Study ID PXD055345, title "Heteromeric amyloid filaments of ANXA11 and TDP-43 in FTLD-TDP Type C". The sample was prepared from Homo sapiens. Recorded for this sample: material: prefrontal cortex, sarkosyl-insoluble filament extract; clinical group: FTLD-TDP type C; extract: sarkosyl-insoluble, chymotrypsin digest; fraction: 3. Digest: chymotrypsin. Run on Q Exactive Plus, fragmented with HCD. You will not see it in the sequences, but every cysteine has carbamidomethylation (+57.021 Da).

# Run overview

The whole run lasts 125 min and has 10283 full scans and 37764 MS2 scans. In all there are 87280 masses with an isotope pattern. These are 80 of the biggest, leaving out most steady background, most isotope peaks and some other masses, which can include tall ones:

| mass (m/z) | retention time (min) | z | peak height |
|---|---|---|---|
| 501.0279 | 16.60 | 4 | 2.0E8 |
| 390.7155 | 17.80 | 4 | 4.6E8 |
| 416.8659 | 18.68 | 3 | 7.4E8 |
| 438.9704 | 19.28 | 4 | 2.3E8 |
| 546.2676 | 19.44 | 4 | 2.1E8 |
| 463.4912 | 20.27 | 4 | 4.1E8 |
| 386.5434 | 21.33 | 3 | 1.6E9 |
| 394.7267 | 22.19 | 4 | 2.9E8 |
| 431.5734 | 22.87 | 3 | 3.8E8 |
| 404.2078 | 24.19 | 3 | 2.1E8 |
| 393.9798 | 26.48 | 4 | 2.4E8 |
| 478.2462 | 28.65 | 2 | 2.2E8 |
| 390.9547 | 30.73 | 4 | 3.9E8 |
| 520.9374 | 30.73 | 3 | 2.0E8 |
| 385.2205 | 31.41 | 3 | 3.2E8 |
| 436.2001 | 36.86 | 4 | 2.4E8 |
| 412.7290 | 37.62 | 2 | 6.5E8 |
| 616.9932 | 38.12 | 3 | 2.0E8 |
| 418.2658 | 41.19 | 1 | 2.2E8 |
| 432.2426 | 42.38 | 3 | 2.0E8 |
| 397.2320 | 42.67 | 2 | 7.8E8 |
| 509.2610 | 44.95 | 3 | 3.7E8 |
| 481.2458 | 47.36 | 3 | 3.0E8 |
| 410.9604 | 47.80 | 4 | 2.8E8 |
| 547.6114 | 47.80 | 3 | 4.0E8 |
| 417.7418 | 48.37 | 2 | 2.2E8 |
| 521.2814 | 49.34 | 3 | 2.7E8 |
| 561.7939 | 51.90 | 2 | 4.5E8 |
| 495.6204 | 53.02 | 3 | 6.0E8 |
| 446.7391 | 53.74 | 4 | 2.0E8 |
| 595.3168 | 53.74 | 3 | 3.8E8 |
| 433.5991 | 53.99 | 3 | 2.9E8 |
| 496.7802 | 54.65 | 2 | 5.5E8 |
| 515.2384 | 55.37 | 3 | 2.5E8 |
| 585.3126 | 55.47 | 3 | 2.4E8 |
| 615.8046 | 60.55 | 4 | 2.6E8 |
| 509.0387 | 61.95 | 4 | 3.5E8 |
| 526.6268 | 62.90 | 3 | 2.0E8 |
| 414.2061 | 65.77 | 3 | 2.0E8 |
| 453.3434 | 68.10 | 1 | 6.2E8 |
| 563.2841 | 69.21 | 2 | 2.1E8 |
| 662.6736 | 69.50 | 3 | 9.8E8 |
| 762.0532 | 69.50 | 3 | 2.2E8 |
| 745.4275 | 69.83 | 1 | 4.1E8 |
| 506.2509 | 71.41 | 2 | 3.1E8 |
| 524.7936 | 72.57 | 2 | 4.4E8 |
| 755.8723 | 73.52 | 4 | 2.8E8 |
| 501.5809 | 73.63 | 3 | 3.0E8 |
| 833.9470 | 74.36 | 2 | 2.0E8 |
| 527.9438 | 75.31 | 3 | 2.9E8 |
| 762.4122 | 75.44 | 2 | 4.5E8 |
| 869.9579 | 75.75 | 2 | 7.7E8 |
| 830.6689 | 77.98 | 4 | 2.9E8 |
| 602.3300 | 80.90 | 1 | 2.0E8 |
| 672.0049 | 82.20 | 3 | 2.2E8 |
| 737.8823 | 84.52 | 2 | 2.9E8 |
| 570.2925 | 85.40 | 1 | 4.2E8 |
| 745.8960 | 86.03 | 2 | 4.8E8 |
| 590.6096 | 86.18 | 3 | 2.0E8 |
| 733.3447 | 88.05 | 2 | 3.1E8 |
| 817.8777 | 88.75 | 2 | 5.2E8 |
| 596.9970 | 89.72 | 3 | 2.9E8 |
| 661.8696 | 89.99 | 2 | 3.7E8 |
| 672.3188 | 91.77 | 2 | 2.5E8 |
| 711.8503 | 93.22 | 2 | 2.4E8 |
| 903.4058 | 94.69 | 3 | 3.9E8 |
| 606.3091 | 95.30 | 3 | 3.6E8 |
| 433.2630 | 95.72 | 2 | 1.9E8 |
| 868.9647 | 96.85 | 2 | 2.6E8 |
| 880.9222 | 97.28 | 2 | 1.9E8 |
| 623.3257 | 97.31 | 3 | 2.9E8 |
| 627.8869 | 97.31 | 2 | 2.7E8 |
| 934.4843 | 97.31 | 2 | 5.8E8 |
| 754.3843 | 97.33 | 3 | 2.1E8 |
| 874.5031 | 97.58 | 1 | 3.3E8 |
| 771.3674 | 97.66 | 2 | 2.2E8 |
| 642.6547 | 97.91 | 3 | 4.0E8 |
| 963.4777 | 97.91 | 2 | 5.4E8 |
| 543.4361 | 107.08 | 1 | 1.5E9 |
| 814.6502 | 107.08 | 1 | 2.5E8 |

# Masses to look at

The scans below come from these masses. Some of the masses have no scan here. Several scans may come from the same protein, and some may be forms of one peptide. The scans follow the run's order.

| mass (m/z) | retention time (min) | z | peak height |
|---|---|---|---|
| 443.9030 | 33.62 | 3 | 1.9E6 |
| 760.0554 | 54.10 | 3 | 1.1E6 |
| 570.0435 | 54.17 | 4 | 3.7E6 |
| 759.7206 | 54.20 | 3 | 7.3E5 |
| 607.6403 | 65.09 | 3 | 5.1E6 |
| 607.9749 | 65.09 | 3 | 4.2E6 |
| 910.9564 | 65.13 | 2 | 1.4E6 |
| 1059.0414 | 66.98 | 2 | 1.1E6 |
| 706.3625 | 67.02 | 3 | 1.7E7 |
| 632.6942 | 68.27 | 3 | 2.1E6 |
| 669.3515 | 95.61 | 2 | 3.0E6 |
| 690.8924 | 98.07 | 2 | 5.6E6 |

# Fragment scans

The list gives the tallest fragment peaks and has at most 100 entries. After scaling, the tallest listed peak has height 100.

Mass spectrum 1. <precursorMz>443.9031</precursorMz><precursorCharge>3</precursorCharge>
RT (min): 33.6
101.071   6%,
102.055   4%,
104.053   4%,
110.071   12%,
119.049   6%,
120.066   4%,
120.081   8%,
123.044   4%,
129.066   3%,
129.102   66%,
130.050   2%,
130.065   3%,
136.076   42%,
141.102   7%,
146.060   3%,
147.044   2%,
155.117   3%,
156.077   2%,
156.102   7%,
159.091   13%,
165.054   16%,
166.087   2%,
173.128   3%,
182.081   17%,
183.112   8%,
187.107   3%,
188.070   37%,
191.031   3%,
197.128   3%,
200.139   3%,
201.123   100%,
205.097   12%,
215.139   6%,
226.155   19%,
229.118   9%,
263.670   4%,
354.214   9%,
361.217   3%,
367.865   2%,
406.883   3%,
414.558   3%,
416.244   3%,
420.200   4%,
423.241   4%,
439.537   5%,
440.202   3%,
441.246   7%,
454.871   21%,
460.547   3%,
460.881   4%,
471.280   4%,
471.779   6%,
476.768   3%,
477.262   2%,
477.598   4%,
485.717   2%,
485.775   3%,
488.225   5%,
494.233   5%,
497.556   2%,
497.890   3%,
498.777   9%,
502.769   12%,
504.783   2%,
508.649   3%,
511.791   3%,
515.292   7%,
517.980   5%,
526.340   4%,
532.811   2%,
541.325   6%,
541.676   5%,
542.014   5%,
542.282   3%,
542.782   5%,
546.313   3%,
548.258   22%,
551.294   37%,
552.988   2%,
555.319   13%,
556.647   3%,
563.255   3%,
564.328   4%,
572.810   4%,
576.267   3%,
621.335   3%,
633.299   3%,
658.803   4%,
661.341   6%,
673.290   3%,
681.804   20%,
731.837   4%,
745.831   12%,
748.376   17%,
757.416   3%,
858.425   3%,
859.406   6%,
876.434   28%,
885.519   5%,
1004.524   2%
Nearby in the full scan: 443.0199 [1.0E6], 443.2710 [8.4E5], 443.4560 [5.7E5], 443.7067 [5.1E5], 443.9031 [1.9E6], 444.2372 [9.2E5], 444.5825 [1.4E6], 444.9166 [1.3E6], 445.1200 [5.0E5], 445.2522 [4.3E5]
Assigned peaks: 420.200: y3, 548.258: y4, 661.341: y5, 748.376: y6, 876.434: y7, 1004.524: y8, 502.769: y8++, 551.294: y9++, 367.865: y9+++, 229.118: b2, 858.425: y7-H2O, 859.406: y7-NH3, 542.282: y9-H2O++, 542.782: y9-NH3++, 201.123: a2, 354.214: int PKQ, 441.246: int PKQS, 101.071: Imm-Q, 104.053: Imm-M
ID: DIPKQSIQRNM
Match confidence: confident, 99%

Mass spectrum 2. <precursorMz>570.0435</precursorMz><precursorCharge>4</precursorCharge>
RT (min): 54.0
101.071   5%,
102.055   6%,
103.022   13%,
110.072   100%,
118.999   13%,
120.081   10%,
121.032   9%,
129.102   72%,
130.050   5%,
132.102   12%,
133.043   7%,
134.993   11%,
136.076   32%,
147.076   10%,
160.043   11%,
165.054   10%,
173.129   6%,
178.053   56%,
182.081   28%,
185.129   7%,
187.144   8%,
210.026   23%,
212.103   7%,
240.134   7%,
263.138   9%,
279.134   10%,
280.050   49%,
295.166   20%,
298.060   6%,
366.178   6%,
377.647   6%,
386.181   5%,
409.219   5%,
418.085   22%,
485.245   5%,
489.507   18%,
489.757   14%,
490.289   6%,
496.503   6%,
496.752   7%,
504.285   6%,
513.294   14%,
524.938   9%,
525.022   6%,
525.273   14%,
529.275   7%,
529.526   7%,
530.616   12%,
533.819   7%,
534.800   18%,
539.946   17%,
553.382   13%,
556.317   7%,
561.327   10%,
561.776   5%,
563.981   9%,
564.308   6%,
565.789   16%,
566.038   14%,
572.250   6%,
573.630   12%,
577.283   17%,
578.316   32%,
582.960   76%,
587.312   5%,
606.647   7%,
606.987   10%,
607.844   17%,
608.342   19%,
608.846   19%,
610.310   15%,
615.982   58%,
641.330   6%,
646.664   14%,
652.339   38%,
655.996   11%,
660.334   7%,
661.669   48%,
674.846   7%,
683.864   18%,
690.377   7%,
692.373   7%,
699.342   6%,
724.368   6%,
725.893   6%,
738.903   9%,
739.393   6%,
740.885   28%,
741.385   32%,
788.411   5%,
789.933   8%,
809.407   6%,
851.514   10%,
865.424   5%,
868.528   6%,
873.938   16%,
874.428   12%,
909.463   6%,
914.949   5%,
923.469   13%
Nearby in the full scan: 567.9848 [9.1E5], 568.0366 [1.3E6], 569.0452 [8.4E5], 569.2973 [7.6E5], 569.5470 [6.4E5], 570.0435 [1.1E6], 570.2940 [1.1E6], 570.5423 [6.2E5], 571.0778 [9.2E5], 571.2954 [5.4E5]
Assigned peaks: 182.081: y1, 295.166: y2, 660.334: y5, 561.776: y9++, 386.181: b3, 534.800: b9++, 578.316: b10++, 683.864: b12++, 740.885: b13++, 809.407: b14++, 539.946: b14+++, 873.938: b15++, 582.960: b15+++, 923.469: b16++, 615.982: b16+++, 661.669: b17+++, 865.424: b15-NH3++, 914.949: b16-NH3++, 565.789: p-NH3++++, 366.178: int HEV, 101.071: Imm-Q, 102.055: Imm-E, 110.072: Imm-H, 136.076: Imm-Y, 566.038: p-NH3++++ iso1, 741.385: b13++ iso1
ID: NRDRTQIALSPNNHEVHIY
Match confidence: confident, 99%

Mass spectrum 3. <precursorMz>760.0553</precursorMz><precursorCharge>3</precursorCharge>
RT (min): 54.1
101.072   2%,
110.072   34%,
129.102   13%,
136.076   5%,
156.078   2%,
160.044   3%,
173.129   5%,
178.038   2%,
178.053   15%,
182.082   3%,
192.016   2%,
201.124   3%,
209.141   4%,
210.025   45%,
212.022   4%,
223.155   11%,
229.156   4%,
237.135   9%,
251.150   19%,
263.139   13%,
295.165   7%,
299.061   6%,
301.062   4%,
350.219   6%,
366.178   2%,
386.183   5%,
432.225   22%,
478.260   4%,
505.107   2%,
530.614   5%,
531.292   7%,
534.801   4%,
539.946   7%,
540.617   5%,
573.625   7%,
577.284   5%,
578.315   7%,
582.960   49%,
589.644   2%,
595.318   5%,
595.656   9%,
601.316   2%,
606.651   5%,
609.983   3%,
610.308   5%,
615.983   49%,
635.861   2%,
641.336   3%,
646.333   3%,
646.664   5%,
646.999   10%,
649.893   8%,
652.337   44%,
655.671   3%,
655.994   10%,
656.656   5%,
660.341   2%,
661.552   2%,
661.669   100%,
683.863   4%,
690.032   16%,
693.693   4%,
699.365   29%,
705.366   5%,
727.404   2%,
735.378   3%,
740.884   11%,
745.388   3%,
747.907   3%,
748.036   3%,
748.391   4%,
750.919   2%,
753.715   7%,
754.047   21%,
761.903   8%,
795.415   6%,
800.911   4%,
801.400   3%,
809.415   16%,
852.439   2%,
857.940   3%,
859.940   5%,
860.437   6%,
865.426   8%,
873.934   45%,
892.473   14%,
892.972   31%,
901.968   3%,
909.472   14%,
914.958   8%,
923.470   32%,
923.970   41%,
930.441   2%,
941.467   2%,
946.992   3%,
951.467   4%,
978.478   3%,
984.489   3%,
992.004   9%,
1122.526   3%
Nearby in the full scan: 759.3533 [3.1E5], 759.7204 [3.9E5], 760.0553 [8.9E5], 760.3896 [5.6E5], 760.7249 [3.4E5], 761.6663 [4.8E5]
Assigned peaks: 182.082: y1, 295.165: y2, 432.225: y3, 531.292: y4, 660.341: y5, 1122.526: y9, 386.183: b3, 478.260: b8++, 534.801: b9++, 578.315: b10++, 683.863: b12++, 740.884: b13++, 809.415: b14++, 873.934: b15++, 923.470: b16++, 992.004: b17++, 745.388: y13-NH3++, 859.940: y15-NH3++, 800.911: b14-NH3++, 865.426: b15-NH3++, 914.958: b16-NH3++, 753.715: p-H2O+++, 754.047: p-NH3+++, 350.219: int VHI, 366.178: int HEV, 101.072: Imm-Q, 110.072: Imm-H, 136.076: Imm-Y, 860.437: y15-NH3++ iso1, 923.970: b16++ iso1
ID: NRDRTQIALSPNNHEVHIY with an M+1 precursor
Match confidence: confident, 99%

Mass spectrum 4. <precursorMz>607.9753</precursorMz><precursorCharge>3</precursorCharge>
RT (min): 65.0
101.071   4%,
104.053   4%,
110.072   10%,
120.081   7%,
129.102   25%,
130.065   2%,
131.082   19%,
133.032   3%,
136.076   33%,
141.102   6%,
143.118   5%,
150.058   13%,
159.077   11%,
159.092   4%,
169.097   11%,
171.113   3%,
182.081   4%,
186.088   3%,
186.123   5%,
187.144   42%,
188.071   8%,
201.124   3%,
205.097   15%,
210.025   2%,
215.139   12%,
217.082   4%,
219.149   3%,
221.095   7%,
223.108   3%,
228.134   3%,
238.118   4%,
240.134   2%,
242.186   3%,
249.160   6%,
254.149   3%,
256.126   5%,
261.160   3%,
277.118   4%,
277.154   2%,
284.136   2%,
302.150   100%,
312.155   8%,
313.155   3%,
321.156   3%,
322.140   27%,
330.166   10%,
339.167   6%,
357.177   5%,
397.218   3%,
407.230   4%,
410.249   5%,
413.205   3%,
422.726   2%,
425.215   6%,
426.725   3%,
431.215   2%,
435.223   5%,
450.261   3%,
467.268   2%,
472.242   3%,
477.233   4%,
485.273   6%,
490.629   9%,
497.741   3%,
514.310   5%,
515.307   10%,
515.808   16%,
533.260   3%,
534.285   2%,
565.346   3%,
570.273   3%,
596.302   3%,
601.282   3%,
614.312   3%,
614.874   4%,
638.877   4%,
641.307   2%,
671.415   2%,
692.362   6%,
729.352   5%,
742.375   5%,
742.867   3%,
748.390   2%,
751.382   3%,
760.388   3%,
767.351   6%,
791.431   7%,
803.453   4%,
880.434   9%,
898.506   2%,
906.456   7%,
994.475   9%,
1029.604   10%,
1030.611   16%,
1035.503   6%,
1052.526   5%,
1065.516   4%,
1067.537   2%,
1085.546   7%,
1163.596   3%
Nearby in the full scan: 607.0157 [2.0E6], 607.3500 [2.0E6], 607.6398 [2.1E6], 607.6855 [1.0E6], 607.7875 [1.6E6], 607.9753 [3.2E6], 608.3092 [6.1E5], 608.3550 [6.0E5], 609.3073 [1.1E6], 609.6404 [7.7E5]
Assigned peaks: 205.097: y1, 302.150: y2, 159.077: b2, 322.140: b3, 435.223: b4, 692.362: b6, 791.431: b7, 906.456: b8, 1035.503: b9, 1163.596: b10, 760.388: b14++, 751.382: b14-H2O++, 131.082: a2, 407.230: a4, 357.177: int PAST, 472.242: int KEVD, 136.076: Imm-Y, 159.092: Imm-W
ID: SAYIKEVDEKPASTPW with an M+1 precursor
Match confidence: confident, 99%

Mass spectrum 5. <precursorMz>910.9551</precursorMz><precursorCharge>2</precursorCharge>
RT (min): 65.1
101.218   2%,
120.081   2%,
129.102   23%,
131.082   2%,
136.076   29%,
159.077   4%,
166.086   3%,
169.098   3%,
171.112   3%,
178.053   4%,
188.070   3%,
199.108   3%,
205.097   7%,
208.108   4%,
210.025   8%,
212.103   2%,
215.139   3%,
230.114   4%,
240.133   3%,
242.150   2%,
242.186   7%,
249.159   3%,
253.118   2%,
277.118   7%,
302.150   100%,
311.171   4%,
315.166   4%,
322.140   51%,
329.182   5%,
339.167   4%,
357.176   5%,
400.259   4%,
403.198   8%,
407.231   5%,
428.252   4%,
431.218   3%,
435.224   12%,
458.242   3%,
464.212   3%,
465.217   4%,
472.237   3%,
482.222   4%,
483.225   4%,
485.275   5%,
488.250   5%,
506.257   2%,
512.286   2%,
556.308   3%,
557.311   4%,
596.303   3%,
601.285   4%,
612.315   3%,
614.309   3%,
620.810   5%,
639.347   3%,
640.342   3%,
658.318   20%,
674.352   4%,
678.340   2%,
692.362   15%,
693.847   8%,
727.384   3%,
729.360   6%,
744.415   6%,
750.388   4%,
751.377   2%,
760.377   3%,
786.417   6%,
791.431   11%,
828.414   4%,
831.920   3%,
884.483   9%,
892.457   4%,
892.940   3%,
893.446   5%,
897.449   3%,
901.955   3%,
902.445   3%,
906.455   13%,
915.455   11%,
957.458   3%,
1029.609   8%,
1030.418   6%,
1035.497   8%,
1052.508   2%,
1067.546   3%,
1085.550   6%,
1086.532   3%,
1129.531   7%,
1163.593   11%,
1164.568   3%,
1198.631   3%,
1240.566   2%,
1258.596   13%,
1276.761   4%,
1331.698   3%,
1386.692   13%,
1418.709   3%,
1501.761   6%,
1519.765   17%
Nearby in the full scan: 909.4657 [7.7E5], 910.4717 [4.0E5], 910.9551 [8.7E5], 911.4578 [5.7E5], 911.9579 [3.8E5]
Assigned peaks: 205.097: y1, 302.150: y2, 403.198: y3, 658.318: y6, 786.417: y7, 915.455: y8, 1258.596: y11, 1386.692: y12, 693.847: y12++, 750.388: y13++, 831.920: y14++, 159.077: b2, 322.140: b3, 435.224: b4, 692.362: b6, 791.431: b7, 906.455: b8, 1035.497: b9, 1163.593: b10, 1331.698: b12, 1418.709: b13, 1519.765: b14, 760.377: b14++, 897.449: y8-H2O, 674.352: b6-H2O, 1501.761: b14-H2O, 751.377: b14-H2O++, 131.082: a2, 407.231: a4, 901.955: p-H2O++, 902.445: p-NH3++, 169.098: int PA, 171.112: int TP-CO, 199.108: int TP, 242.186: int IK, 357.176: int PAST, 472.237: int KEVD, 136.076: Imm-Y
ID: SAYIKEVDEKPASTPW
Match confidence: confident, 99%

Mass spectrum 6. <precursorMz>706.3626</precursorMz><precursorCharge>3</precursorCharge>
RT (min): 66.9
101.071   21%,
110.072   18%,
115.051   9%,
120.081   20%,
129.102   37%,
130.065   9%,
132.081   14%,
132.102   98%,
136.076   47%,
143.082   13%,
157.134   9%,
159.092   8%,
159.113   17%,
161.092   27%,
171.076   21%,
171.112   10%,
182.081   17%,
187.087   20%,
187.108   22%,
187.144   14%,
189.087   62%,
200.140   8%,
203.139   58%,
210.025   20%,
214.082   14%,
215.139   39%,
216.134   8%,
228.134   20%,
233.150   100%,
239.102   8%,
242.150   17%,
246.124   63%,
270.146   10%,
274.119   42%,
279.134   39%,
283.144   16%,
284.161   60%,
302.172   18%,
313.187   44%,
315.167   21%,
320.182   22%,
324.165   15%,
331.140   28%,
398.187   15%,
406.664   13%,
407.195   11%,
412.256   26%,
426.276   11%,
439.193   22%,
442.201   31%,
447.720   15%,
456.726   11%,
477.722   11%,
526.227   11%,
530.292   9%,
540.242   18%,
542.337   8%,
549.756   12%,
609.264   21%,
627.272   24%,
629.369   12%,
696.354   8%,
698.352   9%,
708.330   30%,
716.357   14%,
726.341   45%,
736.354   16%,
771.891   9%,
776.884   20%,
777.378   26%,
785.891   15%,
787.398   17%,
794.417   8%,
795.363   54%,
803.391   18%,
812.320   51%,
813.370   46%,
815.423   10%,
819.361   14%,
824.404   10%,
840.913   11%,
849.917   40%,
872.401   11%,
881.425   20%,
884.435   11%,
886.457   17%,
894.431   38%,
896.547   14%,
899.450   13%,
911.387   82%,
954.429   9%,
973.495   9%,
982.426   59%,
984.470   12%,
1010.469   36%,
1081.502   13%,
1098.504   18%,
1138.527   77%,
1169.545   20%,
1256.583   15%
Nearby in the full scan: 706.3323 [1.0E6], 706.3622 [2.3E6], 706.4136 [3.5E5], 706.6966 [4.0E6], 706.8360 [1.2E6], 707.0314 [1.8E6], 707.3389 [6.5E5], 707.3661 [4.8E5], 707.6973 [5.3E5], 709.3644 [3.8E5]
Assigned peaks: 132.102: y1, 233.150: y2, 320.182: y3, 187.108: b2, 324.165: b3, 439.193: b4, 526.227: b5, 627.272: b6, 726.341: b7, 813.370: b8, 407.195: b8++, 456.726: b9++, 1098.504: b11, 549.756: b11++, 1169.545: b12, 1256.583: b13, 736.354: b15++, 785.891: b16++, 849.917: b17++, 899.450: b18++, 215.139: y2-H2O, 302.172: y3-H2O, 609.264: b6-H2O, 708.330: b7-H2O, 795.363: b8-H2O, 398.187: b8-H2O++, 894.431: b9-H2O, 447.720: b9-H2O++, 776.884: b16-H2O++, 777.378: b16-NH3++, 840.913: b17-H2O++, 159.113: a2, 698.352: a7, 315.167: int SVQ, 101.071: Imm-Q, 110.072: Imm-H
ID: VSHDSTVSVADASKSVQVSTL
Match confidence: confident, 99%
Probably co-isolated: SWGAEGQRPGFGY/2 at m/z 706.32, with 182.081: y1, 239.102: y2, 274.119: b2, 331.140: b3, 540.242: y5, 824.404: y7, 872.401: b8, 881.425: y8, 1010.469: y9, 1081.502: y10, 1138.527: y11

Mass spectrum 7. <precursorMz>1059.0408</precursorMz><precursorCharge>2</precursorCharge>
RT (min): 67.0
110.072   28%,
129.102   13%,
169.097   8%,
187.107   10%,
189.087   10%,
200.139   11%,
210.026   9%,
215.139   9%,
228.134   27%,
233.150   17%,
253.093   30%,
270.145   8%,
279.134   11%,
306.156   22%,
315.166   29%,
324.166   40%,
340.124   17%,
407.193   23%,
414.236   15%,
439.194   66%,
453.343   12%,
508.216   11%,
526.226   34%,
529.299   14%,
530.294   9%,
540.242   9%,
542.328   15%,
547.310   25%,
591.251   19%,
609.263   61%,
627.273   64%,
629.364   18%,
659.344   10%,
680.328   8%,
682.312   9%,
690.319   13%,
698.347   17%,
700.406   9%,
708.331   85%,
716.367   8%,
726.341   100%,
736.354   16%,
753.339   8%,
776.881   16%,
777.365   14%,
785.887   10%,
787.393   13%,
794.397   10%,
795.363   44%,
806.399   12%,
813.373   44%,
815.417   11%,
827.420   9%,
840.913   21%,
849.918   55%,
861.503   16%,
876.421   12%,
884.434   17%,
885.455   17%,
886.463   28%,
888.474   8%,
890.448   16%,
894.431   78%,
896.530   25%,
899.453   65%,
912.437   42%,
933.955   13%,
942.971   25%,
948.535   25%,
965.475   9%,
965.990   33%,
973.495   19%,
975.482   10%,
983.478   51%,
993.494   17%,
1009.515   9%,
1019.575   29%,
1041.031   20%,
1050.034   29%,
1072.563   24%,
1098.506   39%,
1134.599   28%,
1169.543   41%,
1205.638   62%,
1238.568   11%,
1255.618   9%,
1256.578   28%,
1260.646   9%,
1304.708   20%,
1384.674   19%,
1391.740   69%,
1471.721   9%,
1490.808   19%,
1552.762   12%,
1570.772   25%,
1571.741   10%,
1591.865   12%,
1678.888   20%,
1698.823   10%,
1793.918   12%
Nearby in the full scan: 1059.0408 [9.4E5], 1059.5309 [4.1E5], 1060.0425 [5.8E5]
The same neutral mass as scan 6, in a different charge state and at about the same time. Recurring here: scan 6's b11, b12, b13, b15++, b16++, b17++, b18++ and y2.
Assigned peaks: 233.150: y2, 547.310: y5, 861.503: y8, 948.535: y9, 1019.575: y10, 1134.599: y11, 1205.638: y12, 1304.708: y13, 1391.740: y14, 1490.808: y15, 1591.865: y16, 1678.888: y17, 1793.918: y18, 965.990: y19++, 1009.515: y20++, 187.107: b2, 324.166: b3, 439.194: b4, 526.226: b5, 627.273: b6, 726.341: b7, 813.373: b8, 912.437: b9, 983.478: b10, 1098.506: b11, 1169.543: b12, 1256.578: b13, 1384.674: b14, 736.354: b15++, 1570.772: b16, 785.887: b16++, 1698.823: b17, 849.918: b17++, 899.453: b18++, 942.971: b19++, 993.494: b20++, 215.139: y2-H2O, 529.299: y5-H2O, 169.097: b2-H2O, 306.156: b3-H2O, 508.216: b5-H2O, 609.263: b6-H2O, 708.331: b7-H2O, 795.363: b8-H2O, 894.431: b9-H2O, 965.475: b10-H2O, 1238.568: b13-H2O, 1552.762: b16-H2O, 776.881: b16-H2O++, 840.913: b17-H2O++, 890.448: b18-H2O++, 933.955: b19-H2O++, 698.347: a7, 1050.034: p-H2O++, 189.087: int ST, 200.139: int VQ-CO, 228.134: int VQ, 253.093: int HD, 315.166: int SVQ, 340.124: int SHD, 414.236: int SVQV, 110.072: Imm-H
ID: VSHDSTVSVADASKSVQVSTL
Match confidence: confident, 99%

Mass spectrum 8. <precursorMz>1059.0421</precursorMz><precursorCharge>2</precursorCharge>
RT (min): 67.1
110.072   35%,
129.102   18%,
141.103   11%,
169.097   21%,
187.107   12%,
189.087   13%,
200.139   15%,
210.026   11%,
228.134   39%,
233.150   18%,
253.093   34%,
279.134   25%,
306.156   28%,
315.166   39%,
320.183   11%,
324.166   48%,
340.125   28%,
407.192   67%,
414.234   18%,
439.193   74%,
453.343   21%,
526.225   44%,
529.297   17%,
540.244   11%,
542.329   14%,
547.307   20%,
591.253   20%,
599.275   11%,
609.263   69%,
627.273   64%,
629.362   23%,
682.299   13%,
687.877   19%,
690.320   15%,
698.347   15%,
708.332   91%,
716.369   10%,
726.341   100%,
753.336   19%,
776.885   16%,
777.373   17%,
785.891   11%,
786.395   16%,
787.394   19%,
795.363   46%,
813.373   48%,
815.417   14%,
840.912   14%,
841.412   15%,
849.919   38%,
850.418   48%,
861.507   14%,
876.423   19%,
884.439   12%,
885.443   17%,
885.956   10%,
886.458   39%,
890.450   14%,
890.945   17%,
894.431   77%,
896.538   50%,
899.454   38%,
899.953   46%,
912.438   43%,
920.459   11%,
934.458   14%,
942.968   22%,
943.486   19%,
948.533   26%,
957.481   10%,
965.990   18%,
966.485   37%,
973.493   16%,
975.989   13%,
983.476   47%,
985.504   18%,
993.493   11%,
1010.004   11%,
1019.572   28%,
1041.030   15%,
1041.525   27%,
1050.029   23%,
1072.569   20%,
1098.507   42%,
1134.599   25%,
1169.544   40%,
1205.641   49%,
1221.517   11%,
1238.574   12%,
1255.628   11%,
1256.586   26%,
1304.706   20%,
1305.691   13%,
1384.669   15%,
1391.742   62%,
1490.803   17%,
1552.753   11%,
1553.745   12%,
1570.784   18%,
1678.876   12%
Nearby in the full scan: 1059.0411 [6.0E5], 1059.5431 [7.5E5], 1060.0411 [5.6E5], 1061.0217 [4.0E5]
Same precursor as scan 7 and at about the same time. Shared peaks include scan 7's y10, y11, y12, y13, y14, y15, y17 and y19++.
Assigned peaks: 233.150: y2, 320.183: y3, 547.307: y5, 861.507: y8, 948.533: y9, 1019.572: y10, 1134.599: y11, 1205.641: y12, 1304.706: y13, 1391.742: y14, 1490.803: y15, 1678.876: y17, 965.990: y19++, 187.107: b2, 324.166: b3, 439.193: b4, 526.225: b5, 627.273: b6, 726.341: b7, 813.373: b8, 912.438: b9, 983.476: b10, 1098.507: b11, 1169.544: b12, 1256.586: b13, 1384.669: b14, 1570.784: b16, 785.891: b16++, 849.919: b17++, 899.454: b18++, 942.968: b19++, 993.493: b20++, 529.297: y5-H2O, 957.481: y19-NH3++, 169.097: b2-H2O, 306.156: b3-H2O, 609.263: b6-H2O, 708.332: b7-H2O, 795.363: b8-H2O, 894.431: b9-H2O, 1238.574: b13-H2O, 1552.753: b16-H2O, 1553.745: b16-NH3, 776.885: b16-H2O++, 777.373: b16-NH3++, 840.912: b17-H2O++, 841.412: b17-NH3++, 890.450: b18-H2O++, 890.945: b18-NH3++, 934.458: b19-NH3++, 599.275: a6, 698.347: a7, 1050.029: p-H2O++, 189.087: int ST, 200.139: int VQ-CO, 228.134: int VQ, 253.093: int HD, 315.166: int SVQ, 340.125: int SHD, 414.234: int SVQV, 110.072: Imm-H, 786.395: b16++ iso1, 850.418: b17++ iso1, 899.953: b18++ iso1, 966.485: y19++ iso1
ID: VSHDSTVSVADASKSVQVSTL
Match confidence: confident, 99%

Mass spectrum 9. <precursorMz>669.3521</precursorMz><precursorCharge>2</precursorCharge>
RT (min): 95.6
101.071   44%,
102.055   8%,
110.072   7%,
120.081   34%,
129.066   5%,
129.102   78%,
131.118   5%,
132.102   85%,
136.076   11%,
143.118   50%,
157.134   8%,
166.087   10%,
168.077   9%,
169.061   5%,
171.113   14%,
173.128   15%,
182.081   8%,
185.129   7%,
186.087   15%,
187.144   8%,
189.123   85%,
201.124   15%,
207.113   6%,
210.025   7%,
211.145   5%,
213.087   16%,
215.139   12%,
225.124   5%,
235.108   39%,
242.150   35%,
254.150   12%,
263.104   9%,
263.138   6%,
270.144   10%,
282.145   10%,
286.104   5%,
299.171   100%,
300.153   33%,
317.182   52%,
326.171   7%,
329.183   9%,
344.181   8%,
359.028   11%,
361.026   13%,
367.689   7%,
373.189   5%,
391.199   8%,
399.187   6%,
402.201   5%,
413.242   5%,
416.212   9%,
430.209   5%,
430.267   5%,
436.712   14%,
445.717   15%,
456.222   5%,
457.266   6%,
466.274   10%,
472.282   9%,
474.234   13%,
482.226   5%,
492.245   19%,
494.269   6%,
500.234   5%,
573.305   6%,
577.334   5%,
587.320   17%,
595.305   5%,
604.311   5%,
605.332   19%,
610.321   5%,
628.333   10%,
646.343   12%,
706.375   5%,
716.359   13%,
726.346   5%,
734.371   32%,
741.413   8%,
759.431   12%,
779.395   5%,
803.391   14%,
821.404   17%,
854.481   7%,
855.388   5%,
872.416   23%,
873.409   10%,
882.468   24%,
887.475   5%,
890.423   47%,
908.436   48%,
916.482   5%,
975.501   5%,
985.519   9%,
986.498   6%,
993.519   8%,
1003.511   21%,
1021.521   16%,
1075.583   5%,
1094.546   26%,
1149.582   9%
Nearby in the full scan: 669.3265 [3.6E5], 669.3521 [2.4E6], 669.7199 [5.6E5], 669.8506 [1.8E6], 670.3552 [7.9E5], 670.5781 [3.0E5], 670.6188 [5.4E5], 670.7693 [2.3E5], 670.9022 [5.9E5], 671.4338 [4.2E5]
Assigned peaks: 132.102: y1, 189.123: y2, 317.182: y3, 430.267: y4, 263.104: b2, 391.199: b3, 492.245: b4, 605.332: b5, 734.371: b6, 367.689: b6++, 821.404: b7, 908.436: b8, 1021.521: b9, 1149.582: b10, 171.113: y2-H2O, 299.171: y3-H2O, 300.153: y3-NH3, 413.242: y4-NH3, 373.189: b3-H2O, 474.234: b4-H2O, 587.320: b5-H2O, 716.359: b6-H2O, 803.391: b7-H2O, 402.201: b7-H2O++, 890.423: b8-H2O, 445.717: b8-H2O++, 1003.511: b9-H2O, 235.108: a2, 577.334: a5, 706.375: a6, 993.519: a9, 173.128: int SI-CO, 186.087: int QG, 187.144: int TL-CO, 201.124: int SI, 215.139: int TL, 242.150: int IQ, 326.171: int TLE-H2O, 329.183: int SIQ, 344.181: int TLE, 416.212: int SSIQ, 101.071: Imm-Q, 102.055: Imm-E, 120.081: Imm-F
ID: DFKTLESSIQGL
Match confidence: confident, 99%

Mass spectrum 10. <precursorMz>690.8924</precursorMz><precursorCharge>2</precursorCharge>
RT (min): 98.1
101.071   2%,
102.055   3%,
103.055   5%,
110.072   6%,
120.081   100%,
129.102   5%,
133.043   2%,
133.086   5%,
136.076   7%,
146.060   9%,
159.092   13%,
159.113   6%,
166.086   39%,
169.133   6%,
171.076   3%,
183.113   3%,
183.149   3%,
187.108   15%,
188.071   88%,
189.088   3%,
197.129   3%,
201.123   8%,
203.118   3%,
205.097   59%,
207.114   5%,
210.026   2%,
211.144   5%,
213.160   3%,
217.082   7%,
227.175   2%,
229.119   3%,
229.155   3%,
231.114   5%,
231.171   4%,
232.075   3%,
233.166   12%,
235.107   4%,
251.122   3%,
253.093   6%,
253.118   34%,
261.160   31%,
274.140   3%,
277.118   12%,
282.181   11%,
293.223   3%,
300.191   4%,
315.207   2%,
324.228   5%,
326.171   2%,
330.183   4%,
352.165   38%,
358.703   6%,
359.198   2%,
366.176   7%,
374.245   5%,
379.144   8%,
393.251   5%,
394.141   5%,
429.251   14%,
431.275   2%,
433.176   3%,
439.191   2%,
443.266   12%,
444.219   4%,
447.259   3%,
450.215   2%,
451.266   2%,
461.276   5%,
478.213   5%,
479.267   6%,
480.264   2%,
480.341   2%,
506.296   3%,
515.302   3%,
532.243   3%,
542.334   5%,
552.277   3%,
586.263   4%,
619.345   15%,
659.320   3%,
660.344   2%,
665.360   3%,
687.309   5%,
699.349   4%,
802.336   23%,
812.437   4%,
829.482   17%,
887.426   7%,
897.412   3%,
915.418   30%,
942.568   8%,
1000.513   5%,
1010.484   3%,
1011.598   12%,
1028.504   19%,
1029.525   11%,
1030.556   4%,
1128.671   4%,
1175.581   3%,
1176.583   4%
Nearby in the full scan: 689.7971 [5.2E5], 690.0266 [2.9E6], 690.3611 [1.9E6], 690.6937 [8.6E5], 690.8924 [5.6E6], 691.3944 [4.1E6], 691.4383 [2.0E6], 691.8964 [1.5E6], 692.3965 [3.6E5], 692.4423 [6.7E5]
Assigned peaks: 166.086: y1, 253.118: y2, 359.198: b3, 619.345: b5, 358.703: b6++, 829.482: b7, 942.568: b8, 515.302: b9++, 1128.671: b10, 235.107: y2-H2O, 1011.598: b9-H2O, 506.296: b9-H2O++, 274.140: int SVS, 282.181: int LSV-H2O, 300.191: int LSV, 324.228: int LPL, 102.055: Imm-E, 120.081: Imm-F
ID: KTEFLPLLSVSF
Match confidence: confident, 99%

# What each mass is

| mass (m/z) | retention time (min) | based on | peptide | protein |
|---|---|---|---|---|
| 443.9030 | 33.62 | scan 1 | DIPKQSIQRNM | ARPC1A |
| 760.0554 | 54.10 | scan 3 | NRDRTQIALSPNNHEVHIY with an M+1 precursor | ARPC1A |
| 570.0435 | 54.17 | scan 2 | NRDRTQIALSPNNHEVHIY | ARPC1A |
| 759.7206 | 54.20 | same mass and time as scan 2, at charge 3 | NRDRTQIALSPNNHEVHIY | ARPC1A |
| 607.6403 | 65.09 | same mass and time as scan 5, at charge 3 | SAYIKEVDEKPASTPW | ARPC1A |
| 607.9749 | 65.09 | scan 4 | SAYIKEVDEKPASTPW with an M+1 precursor | ARPC1A |
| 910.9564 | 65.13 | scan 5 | SAYIKEVDEKPASTPW | ARPC1A |
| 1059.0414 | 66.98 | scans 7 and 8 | VSHDSTVSVADASKSVQVSTL | ARPC1A |
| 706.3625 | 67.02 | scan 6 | VSHDSTVSVADASKSVQVSTL | ARPC1A |
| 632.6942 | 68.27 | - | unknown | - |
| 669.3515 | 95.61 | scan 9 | DFKTLESSIQGL | ARPC1A |
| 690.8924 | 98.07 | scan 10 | KTEFLPLLSVSF | ARPC1A |

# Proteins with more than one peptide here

- Scans 1, 2, 3, 4, 5, 6, 7, 8, 9 and 10: 6 peptides of Actin-related protein 2/3 complex subunit 1A (ARPC1A, Q92747). These scans cover residues 17-35, 170-185, 222-254, 287-297 and 356-367 of its 370 residues.